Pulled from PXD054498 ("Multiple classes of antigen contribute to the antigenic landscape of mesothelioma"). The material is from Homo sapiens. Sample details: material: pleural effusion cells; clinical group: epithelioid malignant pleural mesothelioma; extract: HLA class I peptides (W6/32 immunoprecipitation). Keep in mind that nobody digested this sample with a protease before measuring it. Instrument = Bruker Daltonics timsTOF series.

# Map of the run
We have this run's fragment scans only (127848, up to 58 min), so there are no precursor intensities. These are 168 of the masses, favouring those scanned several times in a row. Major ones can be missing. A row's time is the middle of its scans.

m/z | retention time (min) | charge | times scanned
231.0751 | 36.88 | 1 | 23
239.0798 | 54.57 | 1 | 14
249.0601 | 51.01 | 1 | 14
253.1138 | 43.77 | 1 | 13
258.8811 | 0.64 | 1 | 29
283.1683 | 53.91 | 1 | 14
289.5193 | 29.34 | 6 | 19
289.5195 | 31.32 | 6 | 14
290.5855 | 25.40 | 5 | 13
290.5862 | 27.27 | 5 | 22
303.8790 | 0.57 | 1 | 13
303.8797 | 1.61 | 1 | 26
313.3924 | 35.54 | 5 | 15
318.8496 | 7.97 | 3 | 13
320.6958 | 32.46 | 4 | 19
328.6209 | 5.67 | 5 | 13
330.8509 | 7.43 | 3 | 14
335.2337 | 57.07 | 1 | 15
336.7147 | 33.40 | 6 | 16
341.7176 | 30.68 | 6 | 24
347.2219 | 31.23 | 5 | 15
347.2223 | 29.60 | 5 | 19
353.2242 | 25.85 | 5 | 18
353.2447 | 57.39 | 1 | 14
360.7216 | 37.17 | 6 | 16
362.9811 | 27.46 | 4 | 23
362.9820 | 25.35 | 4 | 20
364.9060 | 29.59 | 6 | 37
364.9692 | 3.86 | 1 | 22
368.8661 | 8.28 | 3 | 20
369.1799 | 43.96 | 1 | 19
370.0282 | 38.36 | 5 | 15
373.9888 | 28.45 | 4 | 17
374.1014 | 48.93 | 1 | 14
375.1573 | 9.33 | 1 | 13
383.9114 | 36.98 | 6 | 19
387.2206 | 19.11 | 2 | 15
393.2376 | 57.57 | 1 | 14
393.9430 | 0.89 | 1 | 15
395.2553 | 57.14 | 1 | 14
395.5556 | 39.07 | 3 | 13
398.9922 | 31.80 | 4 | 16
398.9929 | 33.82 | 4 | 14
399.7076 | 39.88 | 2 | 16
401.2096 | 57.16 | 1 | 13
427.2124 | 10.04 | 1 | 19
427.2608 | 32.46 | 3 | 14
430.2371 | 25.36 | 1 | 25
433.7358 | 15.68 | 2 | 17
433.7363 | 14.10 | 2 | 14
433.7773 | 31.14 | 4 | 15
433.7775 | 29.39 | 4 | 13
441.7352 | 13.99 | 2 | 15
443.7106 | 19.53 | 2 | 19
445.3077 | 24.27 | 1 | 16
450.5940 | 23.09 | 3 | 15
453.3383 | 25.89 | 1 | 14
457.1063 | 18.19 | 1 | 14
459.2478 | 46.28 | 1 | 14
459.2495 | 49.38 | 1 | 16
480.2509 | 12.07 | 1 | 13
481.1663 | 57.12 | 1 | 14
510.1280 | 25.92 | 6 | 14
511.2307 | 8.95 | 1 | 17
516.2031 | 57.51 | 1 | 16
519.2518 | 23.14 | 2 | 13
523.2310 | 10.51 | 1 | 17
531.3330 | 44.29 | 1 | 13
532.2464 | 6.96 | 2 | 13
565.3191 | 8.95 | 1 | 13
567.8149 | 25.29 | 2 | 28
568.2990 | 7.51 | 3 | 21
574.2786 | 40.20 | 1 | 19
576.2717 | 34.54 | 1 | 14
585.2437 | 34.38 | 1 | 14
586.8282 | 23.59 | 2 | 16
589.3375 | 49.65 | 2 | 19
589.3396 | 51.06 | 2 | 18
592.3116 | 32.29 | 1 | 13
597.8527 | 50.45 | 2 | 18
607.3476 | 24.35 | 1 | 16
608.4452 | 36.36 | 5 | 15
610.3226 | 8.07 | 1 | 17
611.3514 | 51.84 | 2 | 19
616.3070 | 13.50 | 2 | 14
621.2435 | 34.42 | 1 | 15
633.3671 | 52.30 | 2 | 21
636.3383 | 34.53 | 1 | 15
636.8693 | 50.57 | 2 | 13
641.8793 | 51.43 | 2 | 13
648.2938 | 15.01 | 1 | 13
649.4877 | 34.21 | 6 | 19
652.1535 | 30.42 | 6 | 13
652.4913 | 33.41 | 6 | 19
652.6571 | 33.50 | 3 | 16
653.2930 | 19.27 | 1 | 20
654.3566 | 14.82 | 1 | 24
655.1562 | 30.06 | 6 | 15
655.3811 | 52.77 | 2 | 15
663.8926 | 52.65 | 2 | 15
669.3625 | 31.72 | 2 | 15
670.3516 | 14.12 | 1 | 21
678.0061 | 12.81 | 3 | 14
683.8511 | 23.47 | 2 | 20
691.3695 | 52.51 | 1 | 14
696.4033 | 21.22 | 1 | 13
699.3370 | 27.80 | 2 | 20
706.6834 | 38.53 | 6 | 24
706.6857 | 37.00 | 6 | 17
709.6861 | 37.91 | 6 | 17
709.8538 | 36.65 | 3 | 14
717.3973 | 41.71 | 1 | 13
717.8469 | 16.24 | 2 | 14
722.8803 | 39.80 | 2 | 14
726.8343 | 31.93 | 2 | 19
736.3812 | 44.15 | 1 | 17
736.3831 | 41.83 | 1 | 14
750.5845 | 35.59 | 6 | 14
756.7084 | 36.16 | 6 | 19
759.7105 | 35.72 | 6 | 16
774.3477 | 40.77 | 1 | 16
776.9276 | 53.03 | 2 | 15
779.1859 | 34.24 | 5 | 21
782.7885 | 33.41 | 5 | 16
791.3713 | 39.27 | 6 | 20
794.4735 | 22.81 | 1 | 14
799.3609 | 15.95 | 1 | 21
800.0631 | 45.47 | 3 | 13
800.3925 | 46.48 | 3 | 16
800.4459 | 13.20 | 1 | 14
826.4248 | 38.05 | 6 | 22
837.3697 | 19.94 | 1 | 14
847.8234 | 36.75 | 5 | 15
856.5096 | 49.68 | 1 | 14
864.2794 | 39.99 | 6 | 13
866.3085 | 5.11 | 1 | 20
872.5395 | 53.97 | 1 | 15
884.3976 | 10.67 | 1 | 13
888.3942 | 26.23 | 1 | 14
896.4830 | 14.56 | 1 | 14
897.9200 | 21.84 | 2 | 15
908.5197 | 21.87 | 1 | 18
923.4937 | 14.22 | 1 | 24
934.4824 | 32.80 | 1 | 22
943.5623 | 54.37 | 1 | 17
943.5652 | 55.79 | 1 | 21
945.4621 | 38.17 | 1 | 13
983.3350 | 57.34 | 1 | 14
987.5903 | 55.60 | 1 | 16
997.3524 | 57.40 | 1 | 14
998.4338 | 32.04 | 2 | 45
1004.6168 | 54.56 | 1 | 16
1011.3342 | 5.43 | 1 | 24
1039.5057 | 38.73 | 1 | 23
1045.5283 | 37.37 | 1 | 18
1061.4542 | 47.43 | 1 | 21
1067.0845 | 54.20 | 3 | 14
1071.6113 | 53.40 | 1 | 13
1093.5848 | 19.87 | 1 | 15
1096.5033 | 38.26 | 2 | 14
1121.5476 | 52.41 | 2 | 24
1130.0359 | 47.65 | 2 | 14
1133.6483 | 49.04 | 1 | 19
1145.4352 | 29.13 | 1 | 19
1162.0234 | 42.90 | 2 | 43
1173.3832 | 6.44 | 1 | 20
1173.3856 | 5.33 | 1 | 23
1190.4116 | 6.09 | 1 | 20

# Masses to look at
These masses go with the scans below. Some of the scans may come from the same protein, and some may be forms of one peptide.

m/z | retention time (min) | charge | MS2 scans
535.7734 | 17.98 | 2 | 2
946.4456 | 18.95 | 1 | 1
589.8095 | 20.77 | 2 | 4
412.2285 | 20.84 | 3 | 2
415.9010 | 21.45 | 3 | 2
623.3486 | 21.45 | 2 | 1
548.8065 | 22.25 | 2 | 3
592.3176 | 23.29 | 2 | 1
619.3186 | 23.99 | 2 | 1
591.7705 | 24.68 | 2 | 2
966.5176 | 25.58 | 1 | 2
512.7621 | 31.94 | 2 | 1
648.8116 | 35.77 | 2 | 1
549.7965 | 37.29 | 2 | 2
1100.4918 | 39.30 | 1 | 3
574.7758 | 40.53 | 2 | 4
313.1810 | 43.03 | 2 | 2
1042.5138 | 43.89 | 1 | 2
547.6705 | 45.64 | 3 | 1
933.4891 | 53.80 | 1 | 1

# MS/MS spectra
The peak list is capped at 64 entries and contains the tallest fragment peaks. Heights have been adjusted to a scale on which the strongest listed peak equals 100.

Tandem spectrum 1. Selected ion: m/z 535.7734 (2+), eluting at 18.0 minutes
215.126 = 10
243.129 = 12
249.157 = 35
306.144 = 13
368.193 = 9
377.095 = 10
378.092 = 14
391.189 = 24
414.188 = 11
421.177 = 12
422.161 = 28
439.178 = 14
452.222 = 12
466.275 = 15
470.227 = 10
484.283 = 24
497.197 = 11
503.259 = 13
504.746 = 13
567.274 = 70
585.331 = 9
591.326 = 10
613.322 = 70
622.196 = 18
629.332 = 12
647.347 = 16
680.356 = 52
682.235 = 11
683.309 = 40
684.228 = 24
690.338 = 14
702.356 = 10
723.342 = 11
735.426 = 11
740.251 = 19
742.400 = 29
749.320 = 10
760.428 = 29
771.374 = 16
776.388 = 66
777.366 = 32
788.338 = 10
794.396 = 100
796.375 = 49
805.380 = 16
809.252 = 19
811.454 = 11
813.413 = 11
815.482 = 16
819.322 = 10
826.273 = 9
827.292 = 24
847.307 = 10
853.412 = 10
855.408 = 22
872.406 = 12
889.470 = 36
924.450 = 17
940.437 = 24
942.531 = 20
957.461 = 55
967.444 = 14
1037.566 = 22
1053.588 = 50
Putative peptide: LYNIKQEY 99%
Protein: Akirin-2 (AKIRIN2, Q53H80)
Ion assignments: a2 = 249.157; internal YNI = 391.189; y3 = 439.178; y7-H2O++ = 470.227; internal NIKQ = 484.283; y4 = 567.274; y5 = 680.356; b6 = 760.428; y6-H2O = 776.388; y6-NH3 = 777.366; y6 = 794.396; b7 = 889.470; y7-NH3 = 940.437; y7 = 957.461

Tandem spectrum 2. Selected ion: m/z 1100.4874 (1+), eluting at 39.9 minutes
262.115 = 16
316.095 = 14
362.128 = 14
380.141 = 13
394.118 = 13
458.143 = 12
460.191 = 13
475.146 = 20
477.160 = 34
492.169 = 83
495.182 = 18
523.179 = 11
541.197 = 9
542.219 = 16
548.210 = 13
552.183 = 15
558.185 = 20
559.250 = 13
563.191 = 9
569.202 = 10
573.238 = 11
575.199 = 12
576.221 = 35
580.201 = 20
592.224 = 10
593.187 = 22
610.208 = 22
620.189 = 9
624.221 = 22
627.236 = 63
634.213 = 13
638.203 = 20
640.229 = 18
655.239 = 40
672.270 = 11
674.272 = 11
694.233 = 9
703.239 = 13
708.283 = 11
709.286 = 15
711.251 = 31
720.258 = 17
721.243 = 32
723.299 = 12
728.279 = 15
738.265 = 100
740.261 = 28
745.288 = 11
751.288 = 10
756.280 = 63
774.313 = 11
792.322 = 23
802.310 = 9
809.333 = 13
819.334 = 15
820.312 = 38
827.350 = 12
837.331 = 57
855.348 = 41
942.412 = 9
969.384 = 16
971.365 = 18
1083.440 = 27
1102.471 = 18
Putative peptide: NFDDYTVNL 99%
Protein: Glutamine--fructose-6-phosphate aminotransferase [isomerizing] 1 (GFPT1, Q06210)
Ion assignments: b2 = 262.115; internal DYT-H2O = 362.128; internal DYT = 380.141; internal DDY = 394.118; b4-NH3 = 475.146; b4 = 492.169; internal FDDY = 541.197; a5 = 627.236; b5-NH3 = 638.203; b5 = 655.239; a6 = 728.279; b6-H2O = 738.265; b6 = 756.280; a7 = 827.350; b7-H2O = 837.331; b7 = 855.348; b8 = 969.384; prec-NH3 = 1083.440

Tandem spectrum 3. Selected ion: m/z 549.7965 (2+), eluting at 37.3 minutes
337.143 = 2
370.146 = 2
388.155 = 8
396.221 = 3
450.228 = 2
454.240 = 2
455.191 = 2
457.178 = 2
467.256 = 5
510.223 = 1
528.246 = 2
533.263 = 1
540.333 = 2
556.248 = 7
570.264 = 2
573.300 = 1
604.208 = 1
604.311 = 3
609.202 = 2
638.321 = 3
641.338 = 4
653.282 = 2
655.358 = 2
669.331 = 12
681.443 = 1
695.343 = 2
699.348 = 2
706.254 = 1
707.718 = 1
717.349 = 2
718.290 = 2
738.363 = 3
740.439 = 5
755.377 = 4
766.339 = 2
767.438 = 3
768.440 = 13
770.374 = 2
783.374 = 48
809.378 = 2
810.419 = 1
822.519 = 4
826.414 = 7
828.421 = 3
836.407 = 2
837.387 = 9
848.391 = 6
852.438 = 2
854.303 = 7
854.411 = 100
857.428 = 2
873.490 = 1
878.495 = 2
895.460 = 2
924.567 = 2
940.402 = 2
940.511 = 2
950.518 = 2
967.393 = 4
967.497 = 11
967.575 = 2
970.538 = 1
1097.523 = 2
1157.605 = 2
Putative peptide: SYHPALNAIL 99%
Protein: Dual E2 ubiquitin-conjugating enzyme/E3 ubiquitin-protein ligase BIRC6 (BIRC6, Q9NR09)
Ion assignments: b3-H2O = 370.146; b3 = 388.155; internal PALN = 396.221; internal PALNA = 467.256; a5 = 528.246; b5 = 556.248; a6 = 641.338; b6 = 669.331; a7 = 755.377; b7 = 783.374; a8 = 826.414; b8-H2O = 836.407; b8-NH3 = 837.387; b8 = 854.411; b9 = 967.497

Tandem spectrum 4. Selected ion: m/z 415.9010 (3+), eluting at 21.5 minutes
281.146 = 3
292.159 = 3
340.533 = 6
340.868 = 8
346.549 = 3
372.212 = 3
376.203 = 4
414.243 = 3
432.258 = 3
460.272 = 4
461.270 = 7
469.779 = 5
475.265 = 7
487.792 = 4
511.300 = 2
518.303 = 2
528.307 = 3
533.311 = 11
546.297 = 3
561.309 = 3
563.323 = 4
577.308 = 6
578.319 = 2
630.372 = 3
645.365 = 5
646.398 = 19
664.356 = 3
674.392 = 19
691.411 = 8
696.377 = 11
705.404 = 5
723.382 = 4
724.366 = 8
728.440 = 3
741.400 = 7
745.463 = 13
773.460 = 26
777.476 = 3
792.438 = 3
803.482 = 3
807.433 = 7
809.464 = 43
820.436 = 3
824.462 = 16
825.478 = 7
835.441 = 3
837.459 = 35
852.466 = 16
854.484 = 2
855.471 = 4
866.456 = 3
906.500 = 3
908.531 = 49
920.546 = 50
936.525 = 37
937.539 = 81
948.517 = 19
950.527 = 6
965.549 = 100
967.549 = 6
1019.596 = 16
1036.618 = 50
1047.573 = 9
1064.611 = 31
Putative peptide: KYKERFLVY 99%
Protein: Proto-oncogene vav (VAV1, P15498)
Ion assignments: y2 = 281.146; b2 = 292.159; internal KER = 414.243; internal ERFL = 546.297; internal KERF = 561.309; internal YKER = 577.308; internal YKER 13C = 578.319; b5 = 705.404; a6 = 824.462; a6 13C = 825.478; b6-NH3 = 835.441; b6 = 852.466; y7-H2O = 936.525; a7 = 937.539; b7-NH3 = 948.517; b7 = 965.549; a8 = 1036.618; b8-NH3 = 1047.573; b8 = 1064.611

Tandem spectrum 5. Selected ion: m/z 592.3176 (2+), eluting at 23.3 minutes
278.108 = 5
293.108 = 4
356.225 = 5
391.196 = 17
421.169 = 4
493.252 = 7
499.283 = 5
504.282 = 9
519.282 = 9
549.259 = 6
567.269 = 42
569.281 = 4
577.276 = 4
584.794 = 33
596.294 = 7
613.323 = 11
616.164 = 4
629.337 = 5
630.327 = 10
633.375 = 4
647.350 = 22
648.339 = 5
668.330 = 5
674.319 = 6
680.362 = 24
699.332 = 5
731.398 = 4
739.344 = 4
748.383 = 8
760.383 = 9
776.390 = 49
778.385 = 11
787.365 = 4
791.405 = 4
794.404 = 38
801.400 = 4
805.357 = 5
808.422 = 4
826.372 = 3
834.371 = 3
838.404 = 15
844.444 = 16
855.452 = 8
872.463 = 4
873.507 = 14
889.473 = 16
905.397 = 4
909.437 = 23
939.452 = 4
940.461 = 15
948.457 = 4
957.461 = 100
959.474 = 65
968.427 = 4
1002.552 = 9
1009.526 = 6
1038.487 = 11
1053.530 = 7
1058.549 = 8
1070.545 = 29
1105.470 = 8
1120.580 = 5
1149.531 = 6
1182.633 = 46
Relative to scan 1, this peptide measures about 113.09 Da heavier. Shared peaks include that scan's y4, y5, y6 and y7. Moved by the same mass: that scan's b6 to 873.507 (b7 here), b7 to 1002.552 (b8 here).
Putative peptide: ILYNIKQEY 99%
Protein: Akirin-2 (AKIRIN2, Q53H80)
Ion assignments: internal YN = 278.108; y2-H2O = 293.108; internal NIK = 356.225; internal LYN = 391.196; y3-H2O = 421.169; b8-NH3++ = 493.252; internal IKQE = 499.283; b4 = 504.282; internal YNIK = 519.282; y4-H2O = 549.259; y4 = 567.269; y5 = 680.362; y6-H2O = 776.390; y6 = 794.404; b7 = 873.507; y7-H2O = 939.452; y7-NH3 = 940.461; y7 = 957.461; b8 = 1002.552; y8-NH3 = 1053.530; y8 = 1070.545

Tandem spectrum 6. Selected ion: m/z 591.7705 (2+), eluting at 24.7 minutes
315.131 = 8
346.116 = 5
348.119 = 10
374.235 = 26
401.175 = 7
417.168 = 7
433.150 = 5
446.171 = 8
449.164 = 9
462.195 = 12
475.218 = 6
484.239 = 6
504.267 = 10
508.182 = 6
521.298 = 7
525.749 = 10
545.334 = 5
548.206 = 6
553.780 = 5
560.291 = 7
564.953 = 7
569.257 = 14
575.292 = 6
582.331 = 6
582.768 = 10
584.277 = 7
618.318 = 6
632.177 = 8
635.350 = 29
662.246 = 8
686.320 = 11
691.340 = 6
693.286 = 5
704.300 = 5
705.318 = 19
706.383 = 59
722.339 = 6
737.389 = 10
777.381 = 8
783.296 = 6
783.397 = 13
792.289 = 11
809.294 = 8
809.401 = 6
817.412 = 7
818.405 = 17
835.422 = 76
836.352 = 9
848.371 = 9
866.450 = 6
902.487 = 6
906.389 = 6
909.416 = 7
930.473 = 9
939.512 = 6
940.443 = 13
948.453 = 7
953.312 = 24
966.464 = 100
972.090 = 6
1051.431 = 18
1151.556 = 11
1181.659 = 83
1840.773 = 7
Putative peptide: SEMEANFKNL 99%
Protein: Acidic fibroblast growth factor intracellular-binding protein (FIBP, O43427)
Ion assignments: internal EAN = 315.131; b3 = 348.119; y3 = 374.235; internal MEAN = 446.171; internal EANF = 462.195; y8-NH3++ = 475.218; y4-NH3 = 504.267; y4 = 521.298; b5 = 548.206; prec-H2O++ = 582.768; y5-NH3 = 618.318; y5 = 635.350; b6 = 662.246; y6 = 706.383; b7-NH3 = 792.289; b7 = 809.294; y7-H2O = 817.412; y7-NH3 = 818.405; y7 = 835.422; y8-H2O = 948.453; y8 = 966.464; b9 = 1051.431

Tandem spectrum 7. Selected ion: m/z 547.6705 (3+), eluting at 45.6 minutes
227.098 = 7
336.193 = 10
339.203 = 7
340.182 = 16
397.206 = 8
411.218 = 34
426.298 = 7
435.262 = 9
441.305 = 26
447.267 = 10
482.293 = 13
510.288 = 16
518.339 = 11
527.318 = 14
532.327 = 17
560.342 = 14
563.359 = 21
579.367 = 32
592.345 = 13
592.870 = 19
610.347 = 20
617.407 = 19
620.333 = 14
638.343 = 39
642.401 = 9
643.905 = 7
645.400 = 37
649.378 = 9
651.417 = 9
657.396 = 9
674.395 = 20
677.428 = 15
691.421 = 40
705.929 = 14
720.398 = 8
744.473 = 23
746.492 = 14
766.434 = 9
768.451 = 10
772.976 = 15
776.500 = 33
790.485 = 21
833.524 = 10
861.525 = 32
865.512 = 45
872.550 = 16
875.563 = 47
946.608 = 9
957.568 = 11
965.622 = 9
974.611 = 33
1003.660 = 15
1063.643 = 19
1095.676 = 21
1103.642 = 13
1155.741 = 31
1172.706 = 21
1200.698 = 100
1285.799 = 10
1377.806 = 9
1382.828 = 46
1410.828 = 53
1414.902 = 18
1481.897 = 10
Putative peptide: PELAVQKVVVHPLVL 99%
Protein: 26S proteasome non-ATPase regulatory subunit 7 (PSMD7, P51665)
Ion assignments: b2 = 227.098; b3 = 340.182; b4 = 411.218; internal KVVV = 426.298; internal VVVH = 435.262; y4 = 441.305; internal VHPL = 447.267; a5 = 482.293; b5 = 510.288; b10++ = 532.327; b11-NH3++ = 592.345; a6 = 610.347; b6-H2O = 620.333; b6 = 638.343; b12++ = 649.378; y12++ = 651.417; y6 = 677.428; b13++ = 705.929; b7 = 766.434; y7 = 776.500; b8 = 865.512; y8 = 875.563; y9 = 1003.660; b10 = 1063.643; a11 = 1172.706; b11 = 1200.698; a13 = 1382.828; b13 = 1410.828; y13 = 1414.902

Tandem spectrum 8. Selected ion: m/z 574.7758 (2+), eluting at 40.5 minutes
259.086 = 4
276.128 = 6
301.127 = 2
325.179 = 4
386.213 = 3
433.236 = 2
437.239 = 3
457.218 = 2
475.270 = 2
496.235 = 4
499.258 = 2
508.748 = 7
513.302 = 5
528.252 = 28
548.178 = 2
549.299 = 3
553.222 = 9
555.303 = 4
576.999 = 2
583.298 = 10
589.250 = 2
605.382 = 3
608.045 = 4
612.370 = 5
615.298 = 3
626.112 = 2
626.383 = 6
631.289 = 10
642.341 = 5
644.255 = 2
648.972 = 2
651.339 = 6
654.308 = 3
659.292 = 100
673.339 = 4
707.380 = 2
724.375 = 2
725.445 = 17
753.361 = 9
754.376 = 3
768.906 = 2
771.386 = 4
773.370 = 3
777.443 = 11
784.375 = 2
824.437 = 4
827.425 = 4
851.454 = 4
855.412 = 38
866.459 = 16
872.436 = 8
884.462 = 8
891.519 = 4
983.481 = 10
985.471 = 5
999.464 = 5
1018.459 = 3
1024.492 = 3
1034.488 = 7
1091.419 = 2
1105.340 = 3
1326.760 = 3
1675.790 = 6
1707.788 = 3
Putative peptide: HYINMPVQF 99%
Protein: Centrosomal protein of 192 kDa (CEP192, Q8TEP8)
Ion assignments: y2-H2O = 276.128; b2 = 301.127; internal PVQ = 325.179; a3 = 386.213; b4 = 528.252; a5 = 631.289; b5 = 659.292; a7 = 827.425; b7 = 855.412

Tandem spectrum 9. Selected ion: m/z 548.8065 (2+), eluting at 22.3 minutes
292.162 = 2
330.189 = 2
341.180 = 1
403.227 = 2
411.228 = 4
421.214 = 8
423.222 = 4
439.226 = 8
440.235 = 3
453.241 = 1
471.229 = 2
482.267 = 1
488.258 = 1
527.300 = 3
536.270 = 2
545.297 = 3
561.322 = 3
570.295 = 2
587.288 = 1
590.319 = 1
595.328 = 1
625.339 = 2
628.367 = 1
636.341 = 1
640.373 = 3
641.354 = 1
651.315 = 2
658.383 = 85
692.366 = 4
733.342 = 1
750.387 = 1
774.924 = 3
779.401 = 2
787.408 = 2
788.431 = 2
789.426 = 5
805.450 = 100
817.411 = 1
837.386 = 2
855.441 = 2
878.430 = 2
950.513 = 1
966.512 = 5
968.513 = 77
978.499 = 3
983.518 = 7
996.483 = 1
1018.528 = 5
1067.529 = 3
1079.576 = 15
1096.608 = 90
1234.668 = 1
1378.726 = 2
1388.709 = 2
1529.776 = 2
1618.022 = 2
Putative peptide: KYFPSRVSI 99%
Protein: MOB-like protein phocein (MOB4, Q9Y3A3)
Ion assignments: b2 = 292.162; y7++ = 403.227; a3 = 411.228; b3-H2O = 421.214; b3 = 439.226; b3 13C = 440.235; internal FPSR = 488.258; b4 = 536.270; y5 = 561.322; y6-H2O = 640.373; y6-NH3 = 641.354; y6 = 658.383; b6 = 779.401; y7-NH3 = 788.431; y7 = 805.450; y8-H2O = 950.513; y8 = 968.513; prec = 1096.608

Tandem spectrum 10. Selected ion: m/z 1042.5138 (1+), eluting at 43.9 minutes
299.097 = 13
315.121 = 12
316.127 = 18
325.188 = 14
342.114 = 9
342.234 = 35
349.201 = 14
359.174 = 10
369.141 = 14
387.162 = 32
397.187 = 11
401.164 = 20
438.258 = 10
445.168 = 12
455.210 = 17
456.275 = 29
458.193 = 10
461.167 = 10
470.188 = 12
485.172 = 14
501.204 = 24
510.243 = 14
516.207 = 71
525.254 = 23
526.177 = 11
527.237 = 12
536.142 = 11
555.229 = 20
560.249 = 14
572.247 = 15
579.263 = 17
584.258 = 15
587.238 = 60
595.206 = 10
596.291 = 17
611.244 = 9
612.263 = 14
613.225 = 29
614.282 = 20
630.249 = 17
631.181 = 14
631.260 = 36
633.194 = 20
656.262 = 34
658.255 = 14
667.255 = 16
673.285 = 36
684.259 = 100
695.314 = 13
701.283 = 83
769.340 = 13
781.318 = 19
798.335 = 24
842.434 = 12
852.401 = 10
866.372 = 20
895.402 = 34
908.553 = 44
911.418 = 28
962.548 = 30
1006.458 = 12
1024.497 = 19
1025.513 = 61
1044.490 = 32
Putative peptide: AEWEANPLI 99%
Protein: RPA-interacting protein (RPAIN, Q86UA6)
Ion assignments: internal NPL = 325.188; y3 = 342.234; a3 = 359.174; b3 = 387.162; internal EWE = 445.168; y4 = 456.275; internal WEAN = 501.204; b4 = 516.207; b5 = 587.238; a6 = 673.285; b6-NH3 = 684.259; b6 = 701.283; b7-NH3 = 781.318; b7 = 798.335; y7 = 842.434; b8 = 911.418; prec-H2O = 1024.497

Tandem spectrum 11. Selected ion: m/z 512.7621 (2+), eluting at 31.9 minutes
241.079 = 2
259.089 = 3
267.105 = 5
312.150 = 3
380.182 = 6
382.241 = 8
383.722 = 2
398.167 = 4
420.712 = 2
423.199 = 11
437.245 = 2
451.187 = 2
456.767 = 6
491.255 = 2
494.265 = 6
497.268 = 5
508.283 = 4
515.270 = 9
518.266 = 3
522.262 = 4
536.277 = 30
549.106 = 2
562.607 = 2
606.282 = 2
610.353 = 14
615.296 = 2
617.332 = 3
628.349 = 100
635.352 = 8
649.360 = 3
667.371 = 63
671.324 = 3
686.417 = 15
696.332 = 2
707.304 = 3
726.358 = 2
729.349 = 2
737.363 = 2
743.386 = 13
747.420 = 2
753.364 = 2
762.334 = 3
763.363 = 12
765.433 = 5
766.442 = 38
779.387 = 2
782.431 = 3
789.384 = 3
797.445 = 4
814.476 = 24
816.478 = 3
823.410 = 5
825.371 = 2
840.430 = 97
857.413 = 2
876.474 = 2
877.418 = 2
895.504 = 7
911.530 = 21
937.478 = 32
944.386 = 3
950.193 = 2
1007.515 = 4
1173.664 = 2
Putative peptide: EEVGVEHLL 90%
Protein: 26S proteasome non-ATPase regulatory subunit 7 (PSMD7, P51665)
Ion assignments: b2-H2O = 241.079; b2 = 259.089; y3 = 382.241; y7++ = 383.722; internal GVEH = 423.199; y5 = 610.353; y6-H2O = 649.360; y6 = 667.371; b7-H2O = 762.334; y7 = 766.442

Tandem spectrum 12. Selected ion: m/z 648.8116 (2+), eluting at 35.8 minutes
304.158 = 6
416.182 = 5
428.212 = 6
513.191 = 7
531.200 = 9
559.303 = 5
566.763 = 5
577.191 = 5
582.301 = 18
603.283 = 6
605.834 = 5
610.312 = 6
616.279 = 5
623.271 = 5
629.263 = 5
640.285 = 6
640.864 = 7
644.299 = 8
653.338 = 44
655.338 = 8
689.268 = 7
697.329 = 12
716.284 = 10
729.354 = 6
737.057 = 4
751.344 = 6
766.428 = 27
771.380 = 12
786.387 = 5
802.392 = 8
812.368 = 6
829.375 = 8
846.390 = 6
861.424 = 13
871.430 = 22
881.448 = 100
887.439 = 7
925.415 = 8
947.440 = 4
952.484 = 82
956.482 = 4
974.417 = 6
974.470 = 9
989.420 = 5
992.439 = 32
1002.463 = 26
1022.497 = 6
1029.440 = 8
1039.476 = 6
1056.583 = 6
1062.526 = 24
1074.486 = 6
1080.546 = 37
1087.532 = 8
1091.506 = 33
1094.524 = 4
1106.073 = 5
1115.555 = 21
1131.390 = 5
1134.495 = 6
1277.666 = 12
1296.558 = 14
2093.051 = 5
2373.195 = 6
Putative peptide: SEQADIARMLY 99%
Protein: Zinc finger MYND domain-containing protein 11 (ZMYND11, Q15326)
Ion assignments: b4 = 416.182; internal QADI = 428.212; b5-H2O = 513.191; b5 = 531.200; y4 = 582.301; prec-NH3++ = 640.285; b6 = 644.299; y5 = 653.338; b7-H2O = 697.329; y6 = 766.428; b8 = 871.430; y7 = 881.448; y8 = 952.484; a9 = 974.470; b9 = 1002.463; y9-H2O = 1062.526; y9 = 1080.546; b10 = 1115.555

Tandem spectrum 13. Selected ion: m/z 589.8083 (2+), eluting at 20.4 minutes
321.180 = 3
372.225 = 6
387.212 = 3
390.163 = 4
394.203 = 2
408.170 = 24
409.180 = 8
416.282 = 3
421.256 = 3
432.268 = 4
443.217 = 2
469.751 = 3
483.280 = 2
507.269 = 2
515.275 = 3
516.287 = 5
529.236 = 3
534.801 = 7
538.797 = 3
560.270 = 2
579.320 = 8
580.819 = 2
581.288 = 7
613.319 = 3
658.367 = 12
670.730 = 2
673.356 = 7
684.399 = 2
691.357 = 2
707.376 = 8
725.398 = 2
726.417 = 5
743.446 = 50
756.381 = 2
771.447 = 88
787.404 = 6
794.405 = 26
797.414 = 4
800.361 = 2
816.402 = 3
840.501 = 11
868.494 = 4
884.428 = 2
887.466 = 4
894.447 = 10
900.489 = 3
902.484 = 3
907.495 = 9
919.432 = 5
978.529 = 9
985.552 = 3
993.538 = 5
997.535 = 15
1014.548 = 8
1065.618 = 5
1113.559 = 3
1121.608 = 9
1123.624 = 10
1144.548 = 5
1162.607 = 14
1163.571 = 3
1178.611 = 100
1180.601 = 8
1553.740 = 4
Putative peptide: RFKEPLPEY 99%
Protein: RNA-binding protein NOB1 (NOB1, Q9ULX3)
Ion assignments: y3-H2O = 390.163; y3 = 408.170; y3 13C = 409.180; b3 = 432.268; prec-NH3++ = 581.288; b5 = 658.367; a6 = 743.446; b6 = 771.447; a7 = 840.501; b7 = 868.494; b8 = 997.535; prec = 1178.611
Likely also present: AEALSQAVARY, charge 2, m/z 589.81; its peaks: y5 = 579.320; y6 = 707.376; y7 = 794.405; y8 = 907.495; y9 = 978.529

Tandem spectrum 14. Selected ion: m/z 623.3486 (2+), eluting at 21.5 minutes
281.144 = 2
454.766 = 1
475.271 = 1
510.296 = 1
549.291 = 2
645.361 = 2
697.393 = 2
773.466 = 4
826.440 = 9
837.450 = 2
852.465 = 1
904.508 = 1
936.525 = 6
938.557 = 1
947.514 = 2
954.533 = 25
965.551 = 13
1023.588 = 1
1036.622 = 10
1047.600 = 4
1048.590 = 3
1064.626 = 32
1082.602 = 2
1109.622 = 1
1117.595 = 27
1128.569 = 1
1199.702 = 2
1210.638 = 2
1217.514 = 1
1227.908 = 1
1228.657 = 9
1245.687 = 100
Same neutral mass as scan 4, in a different charge state and at about the same time. The peaks in common include scan 4's b6, b7, b8 and y2.
Putative peptide: KYKERFLVY 99%
Protein: Proto-oncogene vav (VAV1, P15498)
Ion assignments: y2 = 281.144; b4 = 549.291; y5 = 697.393; y6 = 826.440; b6 = 852.465; y7-H2O = 936.525; y7 = 954.533; b7 = 965.551; a8 = 1036.622; b8-NH3 = 1047.600; b8-NH3 13C = 1048.590; b8 = 1064.626; y8 = 1117.595; prec = 1245.687

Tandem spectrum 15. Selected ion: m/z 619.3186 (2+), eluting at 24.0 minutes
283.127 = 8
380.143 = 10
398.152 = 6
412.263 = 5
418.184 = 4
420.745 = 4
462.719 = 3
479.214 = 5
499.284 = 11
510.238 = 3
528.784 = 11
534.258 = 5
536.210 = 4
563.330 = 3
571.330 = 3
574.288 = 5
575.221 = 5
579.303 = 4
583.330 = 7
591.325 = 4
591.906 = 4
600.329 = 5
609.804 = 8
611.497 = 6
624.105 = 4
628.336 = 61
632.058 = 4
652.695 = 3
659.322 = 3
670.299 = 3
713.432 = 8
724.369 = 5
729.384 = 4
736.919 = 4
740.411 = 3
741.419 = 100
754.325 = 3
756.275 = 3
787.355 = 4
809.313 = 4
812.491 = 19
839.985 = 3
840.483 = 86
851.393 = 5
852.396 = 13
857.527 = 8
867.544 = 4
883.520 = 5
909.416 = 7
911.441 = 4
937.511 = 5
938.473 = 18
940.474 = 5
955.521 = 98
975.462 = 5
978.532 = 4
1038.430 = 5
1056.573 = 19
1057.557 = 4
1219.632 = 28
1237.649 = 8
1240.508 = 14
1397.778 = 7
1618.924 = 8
Putative peptide: RVVGSELVDTY 99%
Protein: Nischarin (NISCH, Q9Y2I1)
Ion assignments: y2 = 283.127; y3-H2O = 380.143; y3 = 398.152; b4 = 412.263; b8++ = 420.745; y4-H2O = 479.214; b10++ = 528.784; b6 = 628.336; a7 = 713.432; b7 = 741.419; a8 = 812.491; b8 = 840.483; b9-H2O = 937.511; b9-NH3 = 938.473; b9 = 955.521; b10 = 1056.573

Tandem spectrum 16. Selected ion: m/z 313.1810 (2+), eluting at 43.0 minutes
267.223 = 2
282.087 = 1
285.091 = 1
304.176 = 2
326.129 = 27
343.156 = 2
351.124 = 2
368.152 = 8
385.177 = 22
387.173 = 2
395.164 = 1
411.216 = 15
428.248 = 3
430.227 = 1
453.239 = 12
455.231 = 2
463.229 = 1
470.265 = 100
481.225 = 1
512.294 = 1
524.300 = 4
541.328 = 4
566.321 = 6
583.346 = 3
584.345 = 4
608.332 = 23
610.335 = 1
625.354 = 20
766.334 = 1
Putative peptide: no reliable match

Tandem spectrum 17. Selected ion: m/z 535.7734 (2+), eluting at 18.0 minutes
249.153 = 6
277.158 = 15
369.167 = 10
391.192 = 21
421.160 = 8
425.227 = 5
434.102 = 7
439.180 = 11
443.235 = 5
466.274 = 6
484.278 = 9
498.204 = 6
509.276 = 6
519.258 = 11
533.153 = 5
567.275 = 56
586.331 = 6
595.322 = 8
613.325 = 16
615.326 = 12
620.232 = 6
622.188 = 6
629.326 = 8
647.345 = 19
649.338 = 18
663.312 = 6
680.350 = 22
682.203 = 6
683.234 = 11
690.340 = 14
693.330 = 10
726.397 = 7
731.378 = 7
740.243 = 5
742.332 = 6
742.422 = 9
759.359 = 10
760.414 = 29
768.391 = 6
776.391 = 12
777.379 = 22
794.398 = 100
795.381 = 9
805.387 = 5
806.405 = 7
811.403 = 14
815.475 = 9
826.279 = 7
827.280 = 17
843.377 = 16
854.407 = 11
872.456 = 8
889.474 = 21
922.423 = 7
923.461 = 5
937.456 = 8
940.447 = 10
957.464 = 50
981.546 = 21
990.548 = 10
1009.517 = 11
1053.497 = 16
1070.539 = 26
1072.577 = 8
Same precursor as scan 1 and at about the same time. The peaks in common include that scan's b7, y3, y4, y5, y6 and y7.
Putative peptide: LYNIKQEY 99%
Protein: Akirin-2 (AKIRIN2, Q53H80)
Ion assignments: b2 = 277.158; b3 = 391.192; y3 = 439.180; internal NIKQ = 484.278; y4 = 567.275; y5 = 680.350; b6-H2O = 742.422; y6-H2O = 776.391; y6-NH3 = 777.379; y6 = 794.398; b7-NH3 = 872.456; b7 = 889.474; y7-NH3 = 940.447; y7 = 957.464; prec = 1070.539

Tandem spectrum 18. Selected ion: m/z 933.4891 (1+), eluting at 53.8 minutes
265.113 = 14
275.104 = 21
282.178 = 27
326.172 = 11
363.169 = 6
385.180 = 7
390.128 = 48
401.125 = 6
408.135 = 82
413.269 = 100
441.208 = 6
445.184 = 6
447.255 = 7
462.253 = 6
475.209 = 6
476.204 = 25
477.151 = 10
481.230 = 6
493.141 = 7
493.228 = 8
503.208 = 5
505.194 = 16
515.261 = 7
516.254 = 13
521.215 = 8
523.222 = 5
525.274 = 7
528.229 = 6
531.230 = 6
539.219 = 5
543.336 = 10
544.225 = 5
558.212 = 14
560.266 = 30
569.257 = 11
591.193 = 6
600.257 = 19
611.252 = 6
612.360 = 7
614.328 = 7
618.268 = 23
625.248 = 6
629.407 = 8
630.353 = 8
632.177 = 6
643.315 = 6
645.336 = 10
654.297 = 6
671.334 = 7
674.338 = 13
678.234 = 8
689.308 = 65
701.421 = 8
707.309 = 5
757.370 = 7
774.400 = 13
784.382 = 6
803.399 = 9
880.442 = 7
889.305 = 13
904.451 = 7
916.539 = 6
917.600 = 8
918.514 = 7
Putative peptide: EYDLPALL 99%
Protein: Dual E2 ubiquitin-conjugating enzyme/E3 ubiquitin-protein ligase BIRC6 (BIRC6, Q9NR09)
Ion assignments: a2 = 265.113; internal LPA = 282.178; internal DLP = 326.172; b3 = 408.135; y4 = 413.269; a4 = 493.228; b4-H2O = 503.208; b4 = 521.215; b5-H2O = 600.257; b5 = 618.268; b6 = 689.308; b7-H2O = 784.382

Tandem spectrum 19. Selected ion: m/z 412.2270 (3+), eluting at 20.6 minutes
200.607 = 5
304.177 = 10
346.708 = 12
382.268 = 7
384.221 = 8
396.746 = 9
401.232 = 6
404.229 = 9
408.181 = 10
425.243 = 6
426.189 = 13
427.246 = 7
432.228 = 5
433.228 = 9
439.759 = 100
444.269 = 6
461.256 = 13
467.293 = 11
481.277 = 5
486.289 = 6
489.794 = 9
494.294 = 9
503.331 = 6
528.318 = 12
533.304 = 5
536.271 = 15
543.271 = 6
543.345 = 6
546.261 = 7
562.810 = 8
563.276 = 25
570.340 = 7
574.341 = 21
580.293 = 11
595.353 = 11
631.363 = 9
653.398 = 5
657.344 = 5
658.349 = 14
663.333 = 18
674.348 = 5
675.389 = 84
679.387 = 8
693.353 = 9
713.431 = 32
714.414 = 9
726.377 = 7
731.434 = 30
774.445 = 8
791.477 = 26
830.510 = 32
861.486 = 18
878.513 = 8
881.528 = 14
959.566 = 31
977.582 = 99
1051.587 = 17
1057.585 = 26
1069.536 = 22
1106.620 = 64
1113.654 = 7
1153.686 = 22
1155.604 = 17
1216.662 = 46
Putative peptide: QEVSVTIRRF 90%
Protein: Dual E2 ubiquitin-conjugating enzyme/E3 ubiquitin-protein ligase BIRC6 (BIRC6, Q9NR09)
Ion assignments: y2-H2O = 304.177; y5++ = 346.708; internal SVTI = 401.232; b4-H2O = 426.189; y7++ = 439.759; y3-NH3 = 461.256; b5 = 543.271; y4-NH3 = 574.341; y5-NH3 = 675.389; y6-NH3 = 774.445; y6 = 791.477; y7-NH3 = 861.486; y7 = 878.513; y8-H2O = 959.566; y8 = 977.582; b9-H2O = 1051.587; y9 = 1106.620

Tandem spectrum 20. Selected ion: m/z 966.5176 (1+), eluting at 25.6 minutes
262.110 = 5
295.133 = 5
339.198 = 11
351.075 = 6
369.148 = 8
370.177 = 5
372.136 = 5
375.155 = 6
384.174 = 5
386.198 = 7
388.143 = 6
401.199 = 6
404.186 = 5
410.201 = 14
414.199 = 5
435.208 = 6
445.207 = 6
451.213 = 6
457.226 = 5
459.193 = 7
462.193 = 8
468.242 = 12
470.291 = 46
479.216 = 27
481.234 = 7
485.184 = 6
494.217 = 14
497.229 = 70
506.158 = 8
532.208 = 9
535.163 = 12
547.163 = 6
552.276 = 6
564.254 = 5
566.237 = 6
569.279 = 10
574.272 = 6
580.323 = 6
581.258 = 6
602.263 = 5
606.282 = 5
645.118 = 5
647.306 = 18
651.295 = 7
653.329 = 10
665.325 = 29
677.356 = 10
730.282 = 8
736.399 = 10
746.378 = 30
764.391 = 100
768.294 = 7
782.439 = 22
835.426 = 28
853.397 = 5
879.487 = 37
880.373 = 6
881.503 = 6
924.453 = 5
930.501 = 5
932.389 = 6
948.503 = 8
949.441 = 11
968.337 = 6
Putative peptide: SPPSQPAVAL 98%
Protein: Histone deacetylase complex subunit SAP130 (SAP130, Q9H0E3)
Ion assignments: internal PAVA = 339.198; internal PPSQ = 410.201; y5 = 470.291; b5-H2O = 479.216; internal PSQPA = 481.234; b5 = 497.229; b7-H2O = 647.306; b7 = 665.325; a8 = 736.399; b8-H2O = 746.378; b8 = 764.391; y8 = 782.439; b9 = 835.426; y9 = 879.487; prec-H2O = 948.503

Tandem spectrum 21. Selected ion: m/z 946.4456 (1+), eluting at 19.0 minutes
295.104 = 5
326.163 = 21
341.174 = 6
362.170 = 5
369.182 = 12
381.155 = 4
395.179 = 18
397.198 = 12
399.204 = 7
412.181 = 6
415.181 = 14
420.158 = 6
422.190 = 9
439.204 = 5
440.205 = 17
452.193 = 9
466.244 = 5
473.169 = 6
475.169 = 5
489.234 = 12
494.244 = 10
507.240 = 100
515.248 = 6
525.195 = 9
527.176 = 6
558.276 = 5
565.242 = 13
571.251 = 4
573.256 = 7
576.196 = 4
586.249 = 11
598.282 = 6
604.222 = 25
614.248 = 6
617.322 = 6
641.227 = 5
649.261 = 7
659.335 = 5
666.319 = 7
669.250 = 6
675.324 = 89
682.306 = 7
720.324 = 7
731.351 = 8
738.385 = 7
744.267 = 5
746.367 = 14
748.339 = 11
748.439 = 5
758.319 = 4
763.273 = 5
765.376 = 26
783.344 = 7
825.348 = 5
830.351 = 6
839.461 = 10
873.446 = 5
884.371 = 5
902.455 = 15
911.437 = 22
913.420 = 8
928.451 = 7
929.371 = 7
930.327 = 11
Putative peptide: AEAPAPEVY 99%
Protein: Transcription factor HES-4 (HES4, Q9HCC6)
Ion assignments: internal PEV = 326.163; a4 = 341.174; b4 = 369.182; b5-H2O = 422.190; b5 = 440.205; y4-H2O = 489.234; y4 = 507.240; b7 = 666.319; y6 = 675.324; y7 = 746.367; b8 = 765.376; prec-H2O = 928.451

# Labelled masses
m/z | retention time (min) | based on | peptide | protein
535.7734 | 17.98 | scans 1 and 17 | LYNIKQEY | AKIRIN2
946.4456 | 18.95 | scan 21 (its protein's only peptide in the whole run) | AEAPAPEVY | HES4 (rests on one peptide)
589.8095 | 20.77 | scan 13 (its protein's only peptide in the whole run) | RFKEPLPEY | NOB1 (rests on one peptide)
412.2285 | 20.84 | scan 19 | QEVSVTIRRF | BIRC6
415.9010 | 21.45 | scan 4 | KYKERFLVY | VAV1
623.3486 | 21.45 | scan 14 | KYKERFLVY | VAV1
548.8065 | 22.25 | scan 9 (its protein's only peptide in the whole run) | KYFPSRVSI | MOB4 (rests on one peptide)
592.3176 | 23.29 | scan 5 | ILYNIKQEY | AKIRIN2
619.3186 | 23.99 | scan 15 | RVVGSELVDTY | NISCH
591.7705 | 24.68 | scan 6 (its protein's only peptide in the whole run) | SEMEANFKNL | FIBP (rests on one peptide)
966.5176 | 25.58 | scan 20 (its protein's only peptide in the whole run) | SPPSQPAVAL | SAP130 (rests on one peptide)
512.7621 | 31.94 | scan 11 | EEVGVEHLL | PSMD7
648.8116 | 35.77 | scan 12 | SEQADIARMLY | ZMYND11
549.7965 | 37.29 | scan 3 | SYHPALNAIL | BIRC6
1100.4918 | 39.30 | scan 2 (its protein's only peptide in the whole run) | NFDDYTVNL | GFPT1 (rests on one peptide)
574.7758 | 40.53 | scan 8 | HYINMPVQF | CEP192
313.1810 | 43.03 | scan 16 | not assigned | -
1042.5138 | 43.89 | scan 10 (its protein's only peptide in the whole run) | AEWEANPLI | RPAIN (rests on one peptide)
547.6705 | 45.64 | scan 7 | PELAVQKVVVHPLVL | PSMD7
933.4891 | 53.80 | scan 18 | EYDLPALL | BIRC6

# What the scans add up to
- Scans 1, 5 and 17: 2 peptides of Akirin-2 (AKIRIN2, Q53H80). These scans cover residues 81-89 of its 203 residues.
- Scans 3, 18 and 19: 3 peptides of Dual E2 ubiquitin-conjugating enzyme/E3 ubiquitin-protein ligase BIRC6 (BIRC6, Q9NR09). These scans cover residues 74-83, 1297-1306 and 3510-3517 of its 4857 residues.
- Scans 7 and 11: 2 peptides of 26S proteasome non-ATPase regulatory subunit 7 (PSMD7, P51665). These scans cover residues 2-16 and 168-176 of its 324 residues.